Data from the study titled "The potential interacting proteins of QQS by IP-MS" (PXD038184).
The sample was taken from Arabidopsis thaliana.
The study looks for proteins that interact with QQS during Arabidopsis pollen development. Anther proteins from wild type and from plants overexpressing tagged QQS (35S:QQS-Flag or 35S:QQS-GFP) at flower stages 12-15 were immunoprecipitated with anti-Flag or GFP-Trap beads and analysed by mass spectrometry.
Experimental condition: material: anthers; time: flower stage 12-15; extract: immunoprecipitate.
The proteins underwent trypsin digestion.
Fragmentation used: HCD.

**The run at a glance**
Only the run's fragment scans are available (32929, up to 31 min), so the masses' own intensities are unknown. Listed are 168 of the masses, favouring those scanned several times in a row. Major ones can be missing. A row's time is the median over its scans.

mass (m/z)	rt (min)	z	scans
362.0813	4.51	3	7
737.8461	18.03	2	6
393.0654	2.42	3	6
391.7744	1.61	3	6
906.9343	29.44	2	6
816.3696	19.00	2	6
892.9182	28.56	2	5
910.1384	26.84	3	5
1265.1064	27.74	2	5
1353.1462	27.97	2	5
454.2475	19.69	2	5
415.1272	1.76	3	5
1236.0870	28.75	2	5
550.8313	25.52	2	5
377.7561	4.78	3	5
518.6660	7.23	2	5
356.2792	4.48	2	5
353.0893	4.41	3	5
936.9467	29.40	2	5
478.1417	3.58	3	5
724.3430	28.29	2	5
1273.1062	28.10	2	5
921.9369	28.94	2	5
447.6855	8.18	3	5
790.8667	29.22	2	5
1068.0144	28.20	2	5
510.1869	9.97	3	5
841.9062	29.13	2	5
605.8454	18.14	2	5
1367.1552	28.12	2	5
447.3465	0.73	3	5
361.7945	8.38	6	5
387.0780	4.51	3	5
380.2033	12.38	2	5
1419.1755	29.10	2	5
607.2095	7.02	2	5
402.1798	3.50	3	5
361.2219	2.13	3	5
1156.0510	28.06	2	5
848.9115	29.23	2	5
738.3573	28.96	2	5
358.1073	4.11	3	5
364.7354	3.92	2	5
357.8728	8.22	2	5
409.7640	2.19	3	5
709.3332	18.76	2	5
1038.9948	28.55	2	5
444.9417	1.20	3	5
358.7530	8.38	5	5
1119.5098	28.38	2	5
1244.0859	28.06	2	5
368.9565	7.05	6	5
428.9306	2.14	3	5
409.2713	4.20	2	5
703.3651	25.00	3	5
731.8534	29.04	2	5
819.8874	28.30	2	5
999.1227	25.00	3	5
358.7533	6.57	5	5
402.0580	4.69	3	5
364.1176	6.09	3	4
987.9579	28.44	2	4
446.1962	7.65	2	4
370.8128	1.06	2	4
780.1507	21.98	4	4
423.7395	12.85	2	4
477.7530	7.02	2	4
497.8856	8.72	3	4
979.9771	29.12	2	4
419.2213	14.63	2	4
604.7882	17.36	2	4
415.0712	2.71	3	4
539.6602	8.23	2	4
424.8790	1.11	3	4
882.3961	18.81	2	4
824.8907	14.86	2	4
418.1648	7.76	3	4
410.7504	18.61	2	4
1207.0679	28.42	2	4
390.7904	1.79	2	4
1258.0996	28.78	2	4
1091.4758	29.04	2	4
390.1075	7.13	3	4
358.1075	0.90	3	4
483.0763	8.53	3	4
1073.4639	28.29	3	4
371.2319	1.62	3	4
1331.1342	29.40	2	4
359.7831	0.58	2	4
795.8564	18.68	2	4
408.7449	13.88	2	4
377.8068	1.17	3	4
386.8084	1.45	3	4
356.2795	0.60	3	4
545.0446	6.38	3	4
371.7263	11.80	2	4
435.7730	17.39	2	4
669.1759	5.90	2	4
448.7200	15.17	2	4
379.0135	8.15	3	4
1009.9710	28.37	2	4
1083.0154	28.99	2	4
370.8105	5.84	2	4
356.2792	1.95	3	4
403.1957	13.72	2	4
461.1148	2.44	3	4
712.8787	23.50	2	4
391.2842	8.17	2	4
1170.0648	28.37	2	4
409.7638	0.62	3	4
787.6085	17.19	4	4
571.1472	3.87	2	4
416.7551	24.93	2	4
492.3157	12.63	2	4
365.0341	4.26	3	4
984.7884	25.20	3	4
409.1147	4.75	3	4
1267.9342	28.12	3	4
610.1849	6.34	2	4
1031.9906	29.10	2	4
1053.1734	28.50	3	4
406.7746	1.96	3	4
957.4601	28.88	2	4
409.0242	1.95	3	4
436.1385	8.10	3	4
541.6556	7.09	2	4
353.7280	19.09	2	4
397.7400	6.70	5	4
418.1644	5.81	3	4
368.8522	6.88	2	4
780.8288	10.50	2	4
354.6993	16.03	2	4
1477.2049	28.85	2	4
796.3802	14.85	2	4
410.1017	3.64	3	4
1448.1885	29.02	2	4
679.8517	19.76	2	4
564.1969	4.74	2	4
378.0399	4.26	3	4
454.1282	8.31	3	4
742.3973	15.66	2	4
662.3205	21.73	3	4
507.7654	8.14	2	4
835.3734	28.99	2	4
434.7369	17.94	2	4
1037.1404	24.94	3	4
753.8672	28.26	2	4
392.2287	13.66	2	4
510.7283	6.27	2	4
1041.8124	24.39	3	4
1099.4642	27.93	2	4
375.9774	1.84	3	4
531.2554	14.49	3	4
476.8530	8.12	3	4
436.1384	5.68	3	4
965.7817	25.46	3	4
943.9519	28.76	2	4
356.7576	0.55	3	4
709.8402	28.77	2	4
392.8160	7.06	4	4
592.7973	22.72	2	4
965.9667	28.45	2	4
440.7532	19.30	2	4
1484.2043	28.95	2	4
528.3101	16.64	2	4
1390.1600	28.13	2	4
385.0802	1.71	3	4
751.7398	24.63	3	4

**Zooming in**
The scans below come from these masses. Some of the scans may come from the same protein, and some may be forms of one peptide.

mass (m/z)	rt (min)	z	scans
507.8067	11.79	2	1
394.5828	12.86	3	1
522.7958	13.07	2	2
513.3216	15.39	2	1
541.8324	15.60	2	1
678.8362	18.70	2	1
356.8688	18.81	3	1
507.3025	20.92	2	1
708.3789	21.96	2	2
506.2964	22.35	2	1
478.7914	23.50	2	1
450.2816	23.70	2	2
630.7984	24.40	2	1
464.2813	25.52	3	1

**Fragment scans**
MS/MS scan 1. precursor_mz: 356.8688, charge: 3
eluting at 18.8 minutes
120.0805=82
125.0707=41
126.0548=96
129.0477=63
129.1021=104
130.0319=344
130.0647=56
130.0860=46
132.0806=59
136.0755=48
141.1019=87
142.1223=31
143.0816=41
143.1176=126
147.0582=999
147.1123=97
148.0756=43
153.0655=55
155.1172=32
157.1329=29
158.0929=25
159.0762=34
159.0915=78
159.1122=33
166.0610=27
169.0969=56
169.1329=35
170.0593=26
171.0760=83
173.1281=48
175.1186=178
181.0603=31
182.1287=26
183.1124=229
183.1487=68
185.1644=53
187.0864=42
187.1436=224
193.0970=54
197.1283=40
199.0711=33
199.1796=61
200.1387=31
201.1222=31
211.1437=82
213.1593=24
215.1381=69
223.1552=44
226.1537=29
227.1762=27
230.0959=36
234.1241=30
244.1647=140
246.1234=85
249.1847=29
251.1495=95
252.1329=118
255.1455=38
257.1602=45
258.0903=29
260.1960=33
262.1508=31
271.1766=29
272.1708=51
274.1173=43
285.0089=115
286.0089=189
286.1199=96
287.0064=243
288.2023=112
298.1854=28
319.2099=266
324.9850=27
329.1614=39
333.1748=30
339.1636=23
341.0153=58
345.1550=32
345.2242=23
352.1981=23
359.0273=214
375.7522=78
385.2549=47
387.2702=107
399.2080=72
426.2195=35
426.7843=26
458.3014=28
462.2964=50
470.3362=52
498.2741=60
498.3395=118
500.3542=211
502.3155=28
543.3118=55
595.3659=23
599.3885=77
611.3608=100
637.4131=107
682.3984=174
Best match: LSWALVHSR
P(correct): 0.90
Other possibilities: none
Source protein: Mitochondrial fission 1 protein A (FIS1A, Q9M1J1)
Annotated peaks:
m/z 183.1124: b2-H2O
m/z 175.1186: y1
m/z 682.3984: y6
m/z 611.3608: y5
m/z 159.0915: W immonium
m/z 399.2080: y3
m/z 498.2741: y4
m/z 173.1281: a2
m/z 201.1222: b2
m/z 262.1508: y2
m/z 158.0929: y1-NH3

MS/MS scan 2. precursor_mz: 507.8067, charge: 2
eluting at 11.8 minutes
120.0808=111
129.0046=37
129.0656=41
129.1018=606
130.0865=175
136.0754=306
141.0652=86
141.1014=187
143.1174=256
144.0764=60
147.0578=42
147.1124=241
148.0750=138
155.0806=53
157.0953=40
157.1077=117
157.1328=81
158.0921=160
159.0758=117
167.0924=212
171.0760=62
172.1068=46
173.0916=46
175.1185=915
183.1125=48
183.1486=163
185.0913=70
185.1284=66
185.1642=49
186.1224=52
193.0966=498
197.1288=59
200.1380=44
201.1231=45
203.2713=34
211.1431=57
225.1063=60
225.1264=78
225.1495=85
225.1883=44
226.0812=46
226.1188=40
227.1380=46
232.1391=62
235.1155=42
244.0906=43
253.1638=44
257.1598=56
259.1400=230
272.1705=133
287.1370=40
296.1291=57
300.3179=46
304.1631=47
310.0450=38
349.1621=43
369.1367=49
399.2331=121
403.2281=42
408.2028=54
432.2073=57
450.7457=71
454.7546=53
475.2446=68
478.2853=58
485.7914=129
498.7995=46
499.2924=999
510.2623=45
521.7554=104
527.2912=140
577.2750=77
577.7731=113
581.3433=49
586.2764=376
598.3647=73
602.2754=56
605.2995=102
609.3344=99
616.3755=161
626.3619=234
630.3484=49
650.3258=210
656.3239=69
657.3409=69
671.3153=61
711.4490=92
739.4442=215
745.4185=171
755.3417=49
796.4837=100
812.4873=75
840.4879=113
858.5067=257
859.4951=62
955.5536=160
Best match: RIEQVITR
P(correct): 0.98
Other possibilities: none
Source protein: IAA-amino acid hydrolase ILR1-like 4 (ILL4, O04373)
Annotated peaks:
m/z 499.2924: precursor-NH3++
m/z 175.1185: y1
m/z 858.5067: y7
m/z 626.3619: b5
m/z 259.1400: y2-NH3
m/z 739.4442: b6
m/z 745.4185: y6
m/z 616.3755: y5
m/z 158.0921: y1-NH3
m/z 527.2912: b4
m/z 399.2331: b3
m/z 157.1077: y1-H2O
m/z 840.4879: b7
m/z 609.3344: b5-NH3
m/z 711.4490: a6
m/z 598.3647: y5-H2O
m/z 498.7995: precursor-H2O++
m/z 510.2623: b4-NH3
m/z 253.1638: b2-NH3

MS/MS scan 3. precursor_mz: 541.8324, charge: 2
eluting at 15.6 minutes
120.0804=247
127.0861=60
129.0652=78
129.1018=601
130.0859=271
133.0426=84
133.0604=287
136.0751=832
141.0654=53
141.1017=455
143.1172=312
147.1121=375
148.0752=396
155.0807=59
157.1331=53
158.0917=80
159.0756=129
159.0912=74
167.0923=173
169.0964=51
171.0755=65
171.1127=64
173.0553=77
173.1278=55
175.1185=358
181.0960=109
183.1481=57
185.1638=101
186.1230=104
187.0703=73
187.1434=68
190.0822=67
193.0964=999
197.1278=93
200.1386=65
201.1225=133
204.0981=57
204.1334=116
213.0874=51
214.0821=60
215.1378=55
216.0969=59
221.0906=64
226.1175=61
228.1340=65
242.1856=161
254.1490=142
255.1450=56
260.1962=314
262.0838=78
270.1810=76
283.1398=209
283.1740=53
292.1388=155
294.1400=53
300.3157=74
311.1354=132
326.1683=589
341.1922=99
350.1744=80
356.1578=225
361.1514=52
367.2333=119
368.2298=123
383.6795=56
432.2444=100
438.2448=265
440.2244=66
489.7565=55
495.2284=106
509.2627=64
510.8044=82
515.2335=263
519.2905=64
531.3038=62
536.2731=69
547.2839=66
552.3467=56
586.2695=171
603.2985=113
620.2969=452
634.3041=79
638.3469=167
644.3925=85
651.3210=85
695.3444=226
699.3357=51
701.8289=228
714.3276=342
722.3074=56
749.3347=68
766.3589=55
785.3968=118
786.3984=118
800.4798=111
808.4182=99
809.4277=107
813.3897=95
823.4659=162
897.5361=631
Best match: (cam)-KPGVLVGDLK
P(correct): 0.35
Other possibilities: K(cam)PGVLVGDLK 0.05; something else 0.60
These differ only in where the modification sits.
Source protein: Glycerol-3-phosphate 2-O-acyltransferase 4 (GPAT4, Q9LMM0) (or a close relative), if the peptide is right
Annotated peaks (top candidate):
m/z 897.5361: y9
m/z 129.1018: y1-H2O
m/z 147.1121: y1
m/z 260.1962: y2
m/z 130.0859: y1-NH3
m/z 823.4659: b8
m/z 242.1856: y2-H2O
m/z 800.4798: y8
m/z 186.1230: b1
m/z 432.2444: y4
m/z 644.3925: y6
m/z 531.3038: y5
m/z 552.3467: b5
m/z 283.1740: b2

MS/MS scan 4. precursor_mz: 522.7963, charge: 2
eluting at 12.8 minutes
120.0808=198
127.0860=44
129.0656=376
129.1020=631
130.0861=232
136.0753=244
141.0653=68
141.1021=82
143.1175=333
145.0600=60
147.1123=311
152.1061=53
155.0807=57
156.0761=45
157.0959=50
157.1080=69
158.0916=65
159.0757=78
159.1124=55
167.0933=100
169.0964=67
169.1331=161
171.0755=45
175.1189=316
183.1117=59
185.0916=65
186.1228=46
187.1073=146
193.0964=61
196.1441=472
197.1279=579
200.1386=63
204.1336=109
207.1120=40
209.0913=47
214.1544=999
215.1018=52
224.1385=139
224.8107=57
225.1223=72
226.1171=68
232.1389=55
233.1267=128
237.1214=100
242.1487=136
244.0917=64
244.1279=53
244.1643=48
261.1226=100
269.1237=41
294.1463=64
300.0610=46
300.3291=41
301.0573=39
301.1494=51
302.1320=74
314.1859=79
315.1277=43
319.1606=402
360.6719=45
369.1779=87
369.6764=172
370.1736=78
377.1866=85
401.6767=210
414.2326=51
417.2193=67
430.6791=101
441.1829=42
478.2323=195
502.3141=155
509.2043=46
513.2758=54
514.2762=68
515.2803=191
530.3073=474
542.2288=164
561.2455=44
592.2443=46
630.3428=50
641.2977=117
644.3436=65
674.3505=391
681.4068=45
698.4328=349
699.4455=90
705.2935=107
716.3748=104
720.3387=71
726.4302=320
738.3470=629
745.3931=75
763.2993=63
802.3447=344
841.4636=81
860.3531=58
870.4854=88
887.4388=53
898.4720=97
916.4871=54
Best match: RPYIPVD(cam)K
P(correct): 0.70
Other possibilities: something else 0.30
Source protein: ATP synthase gamma chain 1, chloroplastic (ATPC1, Q01908), if the peptide is right
Annotated peaks:
m/z 129.1020: y1-H2O
m/z 530.3073: b4
m/z 319.1606: y2
m/z 698.4328: a6
m/z 726.4302: b6
m/z 147.1123: y1
m/z 136.0753: Y immonium
m/z 130.0861: y1-NH3
m/z 515.2803: y4
m/z 502.3141: a4
m/z 898.4720: b7
m/z 870.4854: a7
m/z 314.1859: b5++
m/z 302.1320: y2-NH3
m/z 514.2762: precursor-NH3++
m/z 417.2193: b3
m/z 513.2758: b4-NH3
m/z 301.1494: y2-H2O

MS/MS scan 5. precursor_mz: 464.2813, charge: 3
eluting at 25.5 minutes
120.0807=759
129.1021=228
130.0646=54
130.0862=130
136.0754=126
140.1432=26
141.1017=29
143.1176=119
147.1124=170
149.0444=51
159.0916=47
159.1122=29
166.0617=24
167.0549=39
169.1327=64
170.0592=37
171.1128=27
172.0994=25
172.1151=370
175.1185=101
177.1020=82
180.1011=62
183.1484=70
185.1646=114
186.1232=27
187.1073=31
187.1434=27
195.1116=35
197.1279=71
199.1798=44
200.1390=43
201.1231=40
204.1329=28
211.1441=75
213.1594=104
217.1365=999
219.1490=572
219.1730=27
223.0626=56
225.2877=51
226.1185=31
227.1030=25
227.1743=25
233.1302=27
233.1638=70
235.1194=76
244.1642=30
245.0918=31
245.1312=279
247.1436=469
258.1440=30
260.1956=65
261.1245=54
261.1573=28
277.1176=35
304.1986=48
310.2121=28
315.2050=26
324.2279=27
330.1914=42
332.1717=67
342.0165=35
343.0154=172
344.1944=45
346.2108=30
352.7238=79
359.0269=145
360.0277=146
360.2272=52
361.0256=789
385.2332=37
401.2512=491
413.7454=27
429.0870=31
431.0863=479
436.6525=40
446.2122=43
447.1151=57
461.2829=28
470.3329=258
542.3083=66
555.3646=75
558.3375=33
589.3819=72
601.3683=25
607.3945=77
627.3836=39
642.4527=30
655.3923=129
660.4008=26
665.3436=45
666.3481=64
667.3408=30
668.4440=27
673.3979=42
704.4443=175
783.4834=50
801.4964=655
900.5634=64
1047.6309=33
Best match: MLVFVPPHPLIK
P(correct): 0.99
Other possibilities: none
Source protein: Uracil phosphoribosyltransferase, chloroplastic (UPP, Q9M336)
Annotated peaks:
m/z 217.1365: a2
m/z 120.0807: F immonium
m/z 801.4964: y7
m/z 401.2512: y7++
m/z 245.1312: b2
m/z 470.3329: y4
m/z 129.1021: y1-H2O
m/z 704.4443: y6
m/z 147.1124: y1
m/z 130.0862: y1-NH3
m/z 655.3923: internal-PPHPLI
m/z 352.7238: y6++
m/z 607.3945: y5
m/z 332.1717: internal-PPH
m/z 542.3083: internal-PPHPL
m/z 260.1956: y2
m/z 900.5634: y8
m/z 360.2272: internal-LVF
m/z 304.1986: y5++
m/z 344.1944: internal-FVP
m/z 558.3375: internal-PHPLI
m/z 1047.6309: y9
m/z 346.2108: internal-VFV
m/z 461.2829: internal-HPLI
m/z 187.1434: y3++
m/z 324.2279: internal-PLI

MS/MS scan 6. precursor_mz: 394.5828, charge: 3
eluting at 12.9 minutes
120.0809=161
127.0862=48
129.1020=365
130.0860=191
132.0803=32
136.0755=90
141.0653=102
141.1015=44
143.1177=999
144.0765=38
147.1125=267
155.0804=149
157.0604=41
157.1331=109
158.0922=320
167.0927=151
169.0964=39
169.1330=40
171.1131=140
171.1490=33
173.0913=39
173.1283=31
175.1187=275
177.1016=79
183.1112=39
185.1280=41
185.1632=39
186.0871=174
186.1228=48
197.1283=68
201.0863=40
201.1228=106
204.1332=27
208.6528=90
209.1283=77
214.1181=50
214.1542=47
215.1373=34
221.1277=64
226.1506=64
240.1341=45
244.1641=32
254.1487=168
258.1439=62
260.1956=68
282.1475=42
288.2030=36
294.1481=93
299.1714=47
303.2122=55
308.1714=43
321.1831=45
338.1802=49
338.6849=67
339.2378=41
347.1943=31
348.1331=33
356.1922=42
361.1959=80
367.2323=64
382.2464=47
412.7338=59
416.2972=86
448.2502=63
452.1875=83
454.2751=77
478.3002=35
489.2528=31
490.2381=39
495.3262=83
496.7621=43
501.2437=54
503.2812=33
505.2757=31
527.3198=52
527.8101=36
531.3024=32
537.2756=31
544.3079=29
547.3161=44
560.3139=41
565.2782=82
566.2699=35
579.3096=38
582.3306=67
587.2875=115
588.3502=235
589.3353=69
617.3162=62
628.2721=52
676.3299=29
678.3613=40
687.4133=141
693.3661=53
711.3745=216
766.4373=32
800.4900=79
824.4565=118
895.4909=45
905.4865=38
Best match: KPGVLVGDLKR
P(correct): 0.99
Other possibilities: none
Source protein: Glycerol-3-phosphate 2-O-acyltransferase 4 (GPAT4, Q9LMM0) (or a close relative)
Annotated peaks:
m/z 158.0922: y1-NH3
m/z 175.1187: y1
m/z 588.3502: y5
m/z 254.1487: internal-PGV
m/z 687.4133: y6
m/z 208.6528: y3++
m/z 416.2972: y3
m/z 495.3262: b5
m/z 800.4900: y7
m/z 209.1283: b2-NH3
m/z 226.1506: b2
m/z 367.2323: internal-PGVL
m/z 303.2122: y2
m/z 527.3198: y10++
m/z 382.2464: b4
m/z 183.1112: b4-NH3++
m/z 478.3002: b5-NH3
m/z 766.4373: b8

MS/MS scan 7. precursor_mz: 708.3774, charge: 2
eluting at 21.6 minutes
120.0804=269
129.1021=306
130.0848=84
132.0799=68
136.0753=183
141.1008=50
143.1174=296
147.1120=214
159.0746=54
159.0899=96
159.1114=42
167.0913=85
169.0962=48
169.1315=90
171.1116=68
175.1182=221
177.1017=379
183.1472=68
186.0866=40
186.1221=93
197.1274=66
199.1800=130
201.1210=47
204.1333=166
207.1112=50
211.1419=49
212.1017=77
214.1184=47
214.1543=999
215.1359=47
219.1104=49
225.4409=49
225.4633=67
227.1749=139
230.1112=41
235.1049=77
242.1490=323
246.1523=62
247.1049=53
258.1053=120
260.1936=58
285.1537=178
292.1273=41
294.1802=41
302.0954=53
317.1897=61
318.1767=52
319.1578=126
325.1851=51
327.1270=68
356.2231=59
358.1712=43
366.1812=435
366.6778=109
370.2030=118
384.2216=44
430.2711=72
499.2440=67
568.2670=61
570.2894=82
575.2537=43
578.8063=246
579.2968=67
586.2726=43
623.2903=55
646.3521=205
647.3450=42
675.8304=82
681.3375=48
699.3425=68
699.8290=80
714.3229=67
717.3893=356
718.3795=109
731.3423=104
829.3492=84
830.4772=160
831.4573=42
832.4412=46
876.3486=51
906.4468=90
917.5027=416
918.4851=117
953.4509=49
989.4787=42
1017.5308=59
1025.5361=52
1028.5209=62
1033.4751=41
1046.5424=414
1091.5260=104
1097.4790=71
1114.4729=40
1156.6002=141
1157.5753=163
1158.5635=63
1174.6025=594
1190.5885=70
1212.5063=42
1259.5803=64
Best match: (cam)-ALQESLASELAAR
P(correct): 0.65
Other possibilities: something else 0.35
Source protein: ATP synthase gamma chain 1, chloroplastic (ATPC1, Q01908), if the peptide is right
Annotated peaks:
m/z 214.1543: a2
m/z 1174.6025: y11
m/z 917.5027: y9
m/z 1046.5424: y10
m/z 717.3893: y7
m/z 242.1490: b2
m/z 578.8063: y11-H2O++
m/z 175.1182: y1
m/z 646.3521: y6
m/z 1157.5753: y11-NH3
m/z 830.4772: y8
m/z 1156.6002: y11-H2O
m/z 258.1053: internal-QE
m/z 370.2030: b3
m/z 430.2711: y4
m/z 499.2440: b4
m/z 579.2968: y11-NH3++
m/z 1028.5209: y10-H2O
m/z 246.1523: y2
m/z 317.1897: y3
m/z 568.2670: b5-H2O
m/z 159.0746: internal-AS
m/z 201.1210: internal-SL
m/z 586.2726: b5
m/z 230.1112: internal-QE-CO

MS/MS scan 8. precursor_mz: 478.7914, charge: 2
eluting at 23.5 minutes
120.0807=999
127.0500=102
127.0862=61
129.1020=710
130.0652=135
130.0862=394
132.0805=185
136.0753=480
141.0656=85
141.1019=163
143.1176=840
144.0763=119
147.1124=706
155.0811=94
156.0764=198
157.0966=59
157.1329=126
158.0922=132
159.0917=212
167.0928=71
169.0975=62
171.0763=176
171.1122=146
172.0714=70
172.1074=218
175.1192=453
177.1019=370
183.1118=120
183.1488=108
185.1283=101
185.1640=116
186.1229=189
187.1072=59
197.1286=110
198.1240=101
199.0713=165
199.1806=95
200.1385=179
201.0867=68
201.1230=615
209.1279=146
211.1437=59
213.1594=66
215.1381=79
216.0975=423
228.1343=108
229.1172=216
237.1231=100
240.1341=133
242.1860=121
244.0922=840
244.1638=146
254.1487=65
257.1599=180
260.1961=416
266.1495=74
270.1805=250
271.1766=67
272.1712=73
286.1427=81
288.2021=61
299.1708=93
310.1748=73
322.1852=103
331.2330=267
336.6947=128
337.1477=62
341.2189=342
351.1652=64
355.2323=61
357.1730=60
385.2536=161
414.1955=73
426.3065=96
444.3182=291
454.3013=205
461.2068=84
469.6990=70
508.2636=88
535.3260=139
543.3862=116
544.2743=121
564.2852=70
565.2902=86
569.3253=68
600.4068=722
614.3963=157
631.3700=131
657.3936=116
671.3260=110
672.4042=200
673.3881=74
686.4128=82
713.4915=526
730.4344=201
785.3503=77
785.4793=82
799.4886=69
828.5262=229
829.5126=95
Best match: (cam)-ADLGVLALK
P(correct): 0.85
Other possibilities: AD(cam)LGVLALK 0.05
These differ only in where the modification sits.
Source protein: Eukaryotic translation initiation factor 3 subunit H (TIF3H1, Q9C5Z2)
Annotated peaks (top candidate):
m/z 244.0922: b2
m/z 600.4068: y6
m/z 129.1020: y1-H2O
m/z 147.1124: y1
m/z 713.4915: y7
m/z 216.0975: a2
m/z 260.1961: y2
m/z 130.0862: y1-NH3
m/z 341.2189: internal-GVLA
m/z 444.3182: y4
m/z 331.2330: y3
m/z 270.1805: internal-LGV
m/z 828.5262: y8
m/z 242.1860: y2-H2O
m/z 543.3862: y5
m/z 426.3065: y4-H2O
m/z 414.1955: b4
m/z 357.1730: b3

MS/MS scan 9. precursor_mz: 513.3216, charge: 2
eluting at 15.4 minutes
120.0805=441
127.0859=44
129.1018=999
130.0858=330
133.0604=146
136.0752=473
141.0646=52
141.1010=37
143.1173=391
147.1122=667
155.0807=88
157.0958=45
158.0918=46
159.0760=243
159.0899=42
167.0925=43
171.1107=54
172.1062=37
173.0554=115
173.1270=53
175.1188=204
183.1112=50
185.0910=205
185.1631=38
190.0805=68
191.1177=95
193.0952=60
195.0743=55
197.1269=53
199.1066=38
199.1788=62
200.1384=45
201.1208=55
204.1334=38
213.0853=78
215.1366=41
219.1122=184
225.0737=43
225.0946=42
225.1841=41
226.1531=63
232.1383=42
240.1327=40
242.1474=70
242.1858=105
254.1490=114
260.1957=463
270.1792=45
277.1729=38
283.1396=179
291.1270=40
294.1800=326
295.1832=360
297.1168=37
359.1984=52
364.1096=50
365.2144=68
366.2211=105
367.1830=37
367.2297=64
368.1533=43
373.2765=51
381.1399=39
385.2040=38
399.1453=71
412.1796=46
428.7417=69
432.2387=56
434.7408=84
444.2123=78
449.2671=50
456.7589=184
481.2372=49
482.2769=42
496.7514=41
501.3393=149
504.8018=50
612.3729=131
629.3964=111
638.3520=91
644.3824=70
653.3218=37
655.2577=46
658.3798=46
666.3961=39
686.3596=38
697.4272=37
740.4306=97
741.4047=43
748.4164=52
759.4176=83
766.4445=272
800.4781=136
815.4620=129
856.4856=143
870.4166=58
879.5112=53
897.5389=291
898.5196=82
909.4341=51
Against scan 6, the neutral mass is about 156.10 Da lighter. The peaks in common include that scan's b2 and b8. Shifted by that mass, divided by the ion's charge: that scan's y2 to 147.1122 (y1 here), y3 to 260.1957 (y2 here), y7 to 644.3824 (y6 here), y10++ to 449.2671 (y9++ here).
Best match: KPGVLVGDLK
P(correct): 0.95
Other possibilities: none
Source protein: Glycerol-3-phosphate 2-O-acyltransferase 4 (GPAT4, Q9LMM0) (or a close relative)
Annotated peaks:
m/z 129.1018: y1-H2O
m/z 147.1122: y1
m/z 260.1957: y2
m/z 130.0858: y1-NH3
m/z 897.5389: y9
m/z 766.4445: b8
m/z 800.4781: y8
m/z 254.1490: internal-PGV
m/z 242.1858: y2-H2O
m/z 644.3824: y6
m/z 365.2144: b4-NH3
m/z 367.2297: internal-PGVL
m/z 226.1531: b2
m/z 432.2387: y4
m/z 879.5112: b9
m/z 748.4164: b8-H2O
m/z 504.8018: precursor-NH3++
m/z 449.2671: y9++
m/z 270.1792: internal-GVL
m/z 385.2040: internal-LVGD

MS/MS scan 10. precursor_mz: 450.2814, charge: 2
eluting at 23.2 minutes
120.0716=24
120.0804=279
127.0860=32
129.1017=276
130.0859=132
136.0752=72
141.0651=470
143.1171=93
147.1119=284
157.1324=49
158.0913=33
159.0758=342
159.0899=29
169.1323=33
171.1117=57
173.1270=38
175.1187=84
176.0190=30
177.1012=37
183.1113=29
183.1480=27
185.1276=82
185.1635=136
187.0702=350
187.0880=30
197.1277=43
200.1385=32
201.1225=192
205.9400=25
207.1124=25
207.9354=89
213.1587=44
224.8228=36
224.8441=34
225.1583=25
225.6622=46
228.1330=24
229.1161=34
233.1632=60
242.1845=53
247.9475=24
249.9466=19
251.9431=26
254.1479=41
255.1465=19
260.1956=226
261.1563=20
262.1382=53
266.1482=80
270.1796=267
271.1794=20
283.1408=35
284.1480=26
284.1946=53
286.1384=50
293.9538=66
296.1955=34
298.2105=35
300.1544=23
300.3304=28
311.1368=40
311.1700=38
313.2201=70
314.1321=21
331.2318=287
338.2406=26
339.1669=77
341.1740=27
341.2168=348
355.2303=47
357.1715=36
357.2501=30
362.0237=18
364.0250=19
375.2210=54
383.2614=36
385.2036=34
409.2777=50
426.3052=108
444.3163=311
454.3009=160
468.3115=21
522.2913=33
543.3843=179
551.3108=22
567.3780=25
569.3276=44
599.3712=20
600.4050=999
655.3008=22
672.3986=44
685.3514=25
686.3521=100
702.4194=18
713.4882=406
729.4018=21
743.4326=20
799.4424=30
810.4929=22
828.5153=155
Relative to scan 8, this peptide measures about 57.02 Da lighter. The peaks in common include that scan's y1, y2, y3, y4, y5, y6, y7 and y8. Moved by the same mass: scan 8's b2 to 187.0702, b3 to 300.1544, b4 to 357.1715.
Best match: ADLGVLALK
P(correct): 0.99
Other possibilities: none
Source protein: Eukaryotic translation initiation factor 3 subunit H (TIF3H1, Q9C5Z2)
Annotated peaks:
m/z 600.4050: y6
m/z 713.4882: y7
m/z 187.0702: b2
m/z 341.2168: internal-GVLA
m/z 159.0758: a2
m/z 444.3163: y4
m/z 331.2318: y3
m/z 147.1119: y1
m/z 129.1017: y1-H2O
m/z 270.1796: internal-LGV
m/z 260.1956: y2
m/z 201.1225: internal-DL-CO
m/z 543.3843: y5
m/z 828.5153: y8
m/z 185.1635: internal-VL-CO
m/z 130.0859: y1-NH3
m/z 426.3052: y4-H2O
m/z 143.1171: internal-LG-CO
m/z 185.1276: internal-LA
m/z 339.1669: b4-H2O
m/z 313.2201: y3-H2O
m/z 171.1117: internal-LG
m/z 284.1946: internal-VLA
m/z 242.1845: y2-H2O
m/z 286.1384: internal-DLG
m/z 157.1324: internal-LA-CO
m/z 213.1587: internal-VL
m/z 569.3276: b6
m/z 357.1715: b4
m/z 383.2614: internal-LGVL
m/z 298.2105: internal-LAL
m/z 229.1161: internal-DL
m/z 385.2036: internal-DLGV
m/z 357.2501: y7++
m/z 300.1544: b3
m/z 551.3108: b6-H2O

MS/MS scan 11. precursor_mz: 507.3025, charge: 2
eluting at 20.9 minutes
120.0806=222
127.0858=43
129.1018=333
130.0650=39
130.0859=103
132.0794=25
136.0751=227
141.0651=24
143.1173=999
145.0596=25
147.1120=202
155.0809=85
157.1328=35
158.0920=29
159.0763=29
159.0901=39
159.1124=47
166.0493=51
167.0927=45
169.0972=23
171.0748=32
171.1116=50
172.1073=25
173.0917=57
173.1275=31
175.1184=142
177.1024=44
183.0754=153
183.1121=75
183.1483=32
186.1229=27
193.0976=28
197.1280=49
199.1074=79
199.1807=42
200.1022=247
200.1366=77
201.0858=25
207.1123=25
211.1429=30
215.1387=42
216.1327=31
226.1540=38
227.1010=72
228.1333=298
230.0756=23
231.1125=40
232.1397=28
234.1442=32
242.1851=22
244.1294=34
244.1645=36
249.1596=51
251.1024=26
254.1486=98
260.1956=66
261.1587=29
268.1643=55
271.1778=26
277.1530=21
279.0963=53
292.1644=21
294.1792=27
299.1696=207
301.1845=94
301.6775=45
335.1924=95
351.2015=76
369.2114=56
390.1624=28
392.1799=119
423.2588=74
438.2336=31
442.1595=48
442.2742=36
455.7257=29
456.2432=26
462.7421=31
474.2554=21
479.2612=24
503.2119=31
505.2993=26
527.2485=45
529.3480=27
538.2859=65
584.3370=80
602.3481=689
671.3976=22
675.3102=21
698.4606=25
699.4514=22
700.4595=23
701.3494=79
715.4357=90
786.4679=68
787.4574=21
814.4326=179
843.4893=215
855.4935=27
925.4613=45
Best match: (cam)-LGALPGLTSK
P(correct): 0.90
Other possibilities: none
Source protein: Small ribosomal subunit protein uS4c (rps4, P56799)
Annotated peaks:
m/z 143.1173: a1
m/z 602.3481: y6
m/z 129.1018: y1-H2O
m/z 228.1333: b2
m/z 843.4893: y9
m/z 299.1696: b3
m/z 147.1120: y1
m/z 130.0859: y1-NH3
m/z 335.1924: y3
m/z 715.4357: y7
m/z 155.0809: internal-PG
m/z 584.3370: y6-H2O
m/z 200.1366: a2
m/z 786.4679: y8
m/z 369.2114: internal-PGLT
m/z 268.1643: internal-LPG
m/z 171.1116: b1
m/z 197.1280: internal-LT-H2O
m/z 301.6775: y6++
m/z 127.0858: internal-PG-CO
m/z 215.1387: internal-LT
m/z 234.1442: y2
m/z 183.1483: internal-LP-CO
m/z 216.1327: y2-H2O
m/z 211.1429: internal-LP
m/z 271.1778: a3
m/z 456.2432: internal-PGLTS
m/z 505.2993: y5

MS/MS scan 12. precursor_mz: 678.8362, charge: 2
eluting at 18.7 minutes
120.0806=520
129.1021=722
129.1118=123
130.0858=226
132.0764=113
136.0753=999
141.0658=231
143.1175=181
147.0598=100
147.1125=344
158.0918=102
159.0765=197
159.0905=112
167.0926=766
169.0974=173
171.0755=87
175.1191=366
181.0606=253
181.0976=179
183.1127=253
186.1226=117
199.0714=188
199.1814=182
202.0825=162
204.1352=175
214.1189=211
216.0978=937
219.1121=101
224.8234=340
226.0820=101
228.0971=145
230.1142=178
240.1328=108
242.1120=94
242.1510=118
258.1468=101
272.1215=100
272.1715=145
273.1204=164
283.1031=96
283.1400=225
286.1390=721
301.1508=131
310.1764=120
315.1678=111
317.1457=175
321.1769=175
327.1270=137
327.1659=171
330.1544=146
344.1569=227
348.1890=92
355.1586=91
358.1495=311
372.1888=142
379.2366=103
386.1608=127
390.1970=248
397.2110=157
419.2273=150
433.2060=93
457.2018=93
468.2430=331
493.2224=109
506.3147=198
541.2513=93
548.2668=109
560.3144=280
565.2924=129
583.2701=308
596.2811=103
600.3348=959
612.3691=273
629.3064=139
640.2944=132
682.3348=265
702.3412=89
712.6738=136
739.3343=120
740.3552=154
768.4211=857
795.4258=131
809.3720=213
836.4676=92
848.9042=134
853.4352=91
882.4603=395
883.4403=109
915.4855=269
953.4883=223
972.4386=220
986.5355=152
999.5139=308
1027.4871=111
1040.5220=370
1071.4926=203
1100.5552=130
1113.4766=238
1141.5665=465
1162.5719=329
Best match: SQTSASLVDFSSK
P(correct): 0.99
Other possibilities: none
Source protein: Protein THYLAKOID FORMATION 1, chloroplastic (THF1, Q9SKT0)
Annotated peaks:
m/z 216.0978: b2
m/z 129.1021: y1-H2O
m/z 120.0806: F immonium
m/z 1141.5665: y11
m/z 882.4603: y8
m/z 1040.5220: y10
m/z 147.1125: y1
m/z 468.2430: y4
m/z 583.2701: y5
m/z 682.3348: y6
m/z 130.0858: y1-NH3
m/z 953.4883: y9
m/z 199.0714: b2-NH3
m/z 321.1769: y3
m/z 317.1457: b3
m/z 795.4258: y7
m/z 386.1608: b4-H2O
m/z 457.2018: b5-H2O

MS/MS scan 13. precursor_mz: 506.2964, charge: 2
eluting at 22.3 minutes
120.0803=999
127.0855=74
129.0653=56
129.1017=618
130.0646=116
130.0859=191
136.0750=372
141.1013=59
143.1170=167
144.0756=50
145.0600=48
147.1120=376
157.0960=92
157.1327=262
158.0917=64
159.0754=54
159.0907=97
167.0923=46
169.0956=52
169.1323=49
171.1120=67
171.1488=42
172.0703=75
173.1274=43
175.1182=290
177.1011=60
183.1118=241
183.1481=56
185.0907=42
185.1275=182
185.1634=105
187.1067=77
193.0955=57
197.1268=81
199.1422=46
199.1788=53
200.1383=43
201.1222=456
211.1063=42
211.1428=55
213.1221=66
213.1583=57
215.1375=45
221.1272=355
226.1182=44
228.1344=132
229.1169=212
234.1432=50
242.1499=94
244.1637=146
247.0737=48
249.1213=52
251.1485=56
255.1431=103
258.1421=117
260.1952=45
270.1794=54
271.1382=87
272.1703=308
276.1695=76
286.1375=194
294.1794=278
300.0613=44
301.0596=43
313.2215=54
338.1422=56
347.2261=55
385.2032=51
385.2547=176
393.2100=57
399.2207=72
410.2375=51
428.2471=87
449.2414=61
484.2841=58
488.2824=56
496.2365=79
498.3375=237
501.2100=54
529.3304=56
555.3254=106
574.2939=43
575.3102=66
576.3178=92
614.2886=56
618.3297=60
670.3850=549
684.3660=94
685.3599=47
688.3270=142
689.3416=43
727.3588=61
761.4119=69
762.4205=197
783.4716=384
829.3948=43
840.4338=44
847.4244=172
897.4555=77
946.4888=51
Best match: EVID(cam)IIPR
P(correct): 0.75
Other possibilities: something else 0.25
Source protein: Cytochrome f (petA, P56771), if the peptide is right
Annotated peaks:
m/z 670.3850: y5
m/z 201.1222: a2
m/z 783.4716: y6
m/z 272.1703: y2
m/z 175.1182: y1
m/z 498.3375: y4
m/z 229.1169: b2
m/z 385.2547: y3
m/z 255.1431: y2-NH3
m/z 496.2365: b4-H2O
m/z 399.2207: internal-ID(cam)I
m/z 158.0917: y1-NH3
m/z 385.2032: internal-VID(cam)
m/z 211.1063: b2-H2O

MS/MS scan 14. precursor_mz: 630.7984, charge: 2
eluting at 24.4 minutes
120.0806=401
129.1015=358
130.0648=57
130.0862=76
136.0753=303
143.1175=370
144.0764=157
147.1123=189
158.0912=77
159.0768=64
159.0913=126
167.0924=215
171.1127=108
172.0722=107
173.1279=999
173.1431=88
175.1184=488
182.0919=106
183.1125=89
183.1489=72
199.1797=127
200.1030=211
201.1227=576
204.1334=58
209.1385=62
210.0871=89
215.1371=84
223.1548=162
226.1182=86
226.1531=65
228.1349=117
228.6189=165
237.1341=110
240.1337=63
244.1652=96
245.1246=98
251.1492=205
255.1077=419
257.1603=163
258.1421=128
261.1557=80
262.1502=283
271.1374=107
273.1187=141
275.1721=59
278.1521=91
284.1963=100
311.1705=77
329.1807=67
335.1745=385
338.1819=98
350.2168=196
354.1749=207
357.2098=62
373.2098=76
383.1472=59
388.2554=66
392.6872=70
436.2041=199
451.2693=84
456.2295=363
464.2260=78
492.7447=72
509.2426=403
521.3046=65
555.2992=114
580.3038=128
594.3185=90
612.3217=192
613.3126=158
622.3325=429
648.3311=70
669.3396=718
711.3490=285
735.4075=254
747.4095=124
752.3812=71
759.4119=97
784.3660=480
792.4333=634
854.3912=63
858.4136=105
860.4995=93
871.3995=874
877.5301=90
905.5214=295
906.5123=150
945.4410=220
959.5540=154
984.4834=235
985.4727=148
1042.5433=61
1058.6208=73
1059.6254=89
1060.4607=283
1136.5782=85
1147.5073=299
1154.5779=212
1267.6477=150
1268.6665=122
Best match: LSDSFMELYR
P(correct): 0.99
Other possibilities: none
Source protein: Eukaryotic translation initiation factor 3 subunit H (TIF3H1, Q9C5Z2)
Annotated peaks:
m/z 173.1279: a2
m/z 201.1227: b2
m/z 175.1184: y1
m/z 120.0806: F immonium
m/z 136.0753: Y immonium
m/z 1147.5073: y9
m/z 711.3490: y5
m/z 1060.4607: y8
m/z 945.4410: y7
m/z 580.3038: y4
m/z 858.4136: y6
m/z 338.1819: y2
m/z 183.1125: b2-H2O
m/z 451.2693: y3
m/z 464.2260: y7-H2O++
m/z 158.0912: y1-NH3

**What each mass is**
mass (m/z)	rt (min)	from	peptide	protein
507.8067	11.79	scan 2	RIEQVITR	ILL4
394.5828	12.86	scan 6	KPGVLVGDLKR	GPAT4 (or a close relative)
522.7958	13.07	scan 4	RPYIPVD(cam)K (uncertain)	ATPC1, if the peptide is right
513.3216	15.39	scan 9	KPGVLVGDLK	GPAT4 (or a close relative)
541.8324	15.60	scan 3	(cam)-KPGVLVGDLK (only a guess)	GPAT4 (or a close relative), if the peptide is right
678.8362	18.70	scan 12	SQTSASLVDFSSK	THF1
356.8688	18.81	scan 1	LSWALVHSR	FIS1A
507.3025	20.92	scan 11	(cam)-LGALPGLTSK	rps4
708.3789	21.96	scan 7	(cam)-ALQESLASELAAR (uncertain)	ATPC1, if the peptide is right
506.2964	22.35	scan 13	EVID(cam)IIPR (uncertain)	petA, if the peptide is right
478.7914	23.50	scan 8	(cam)-ADLGVLALK (site uncertain)	TIF3H1
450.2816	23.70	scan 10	ADLGVLALK	TIF3H1
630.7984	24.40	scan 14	LSDSFMELYR	TIF3H1
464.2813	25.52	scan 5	MLVFVPPHPLIK	UPP

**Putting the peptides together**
- Scans 6 and 9: 2 peptides of Glycerol-3-phosphate 2-O-acyltransferase 4 (GPAT4, Q9LMM0). These scans cover residues 169-179 of its 503 residues. Each could also come from a close relative. Scan 3 may belong here too.
- Scans 8, 10 and 14: 2 peptides of Eukaryotic translation initiation factor 3 subunit H (TIF3H1, Q9C5Z2). These scans cover residues 142-150 and 154-163 of its 337 residues.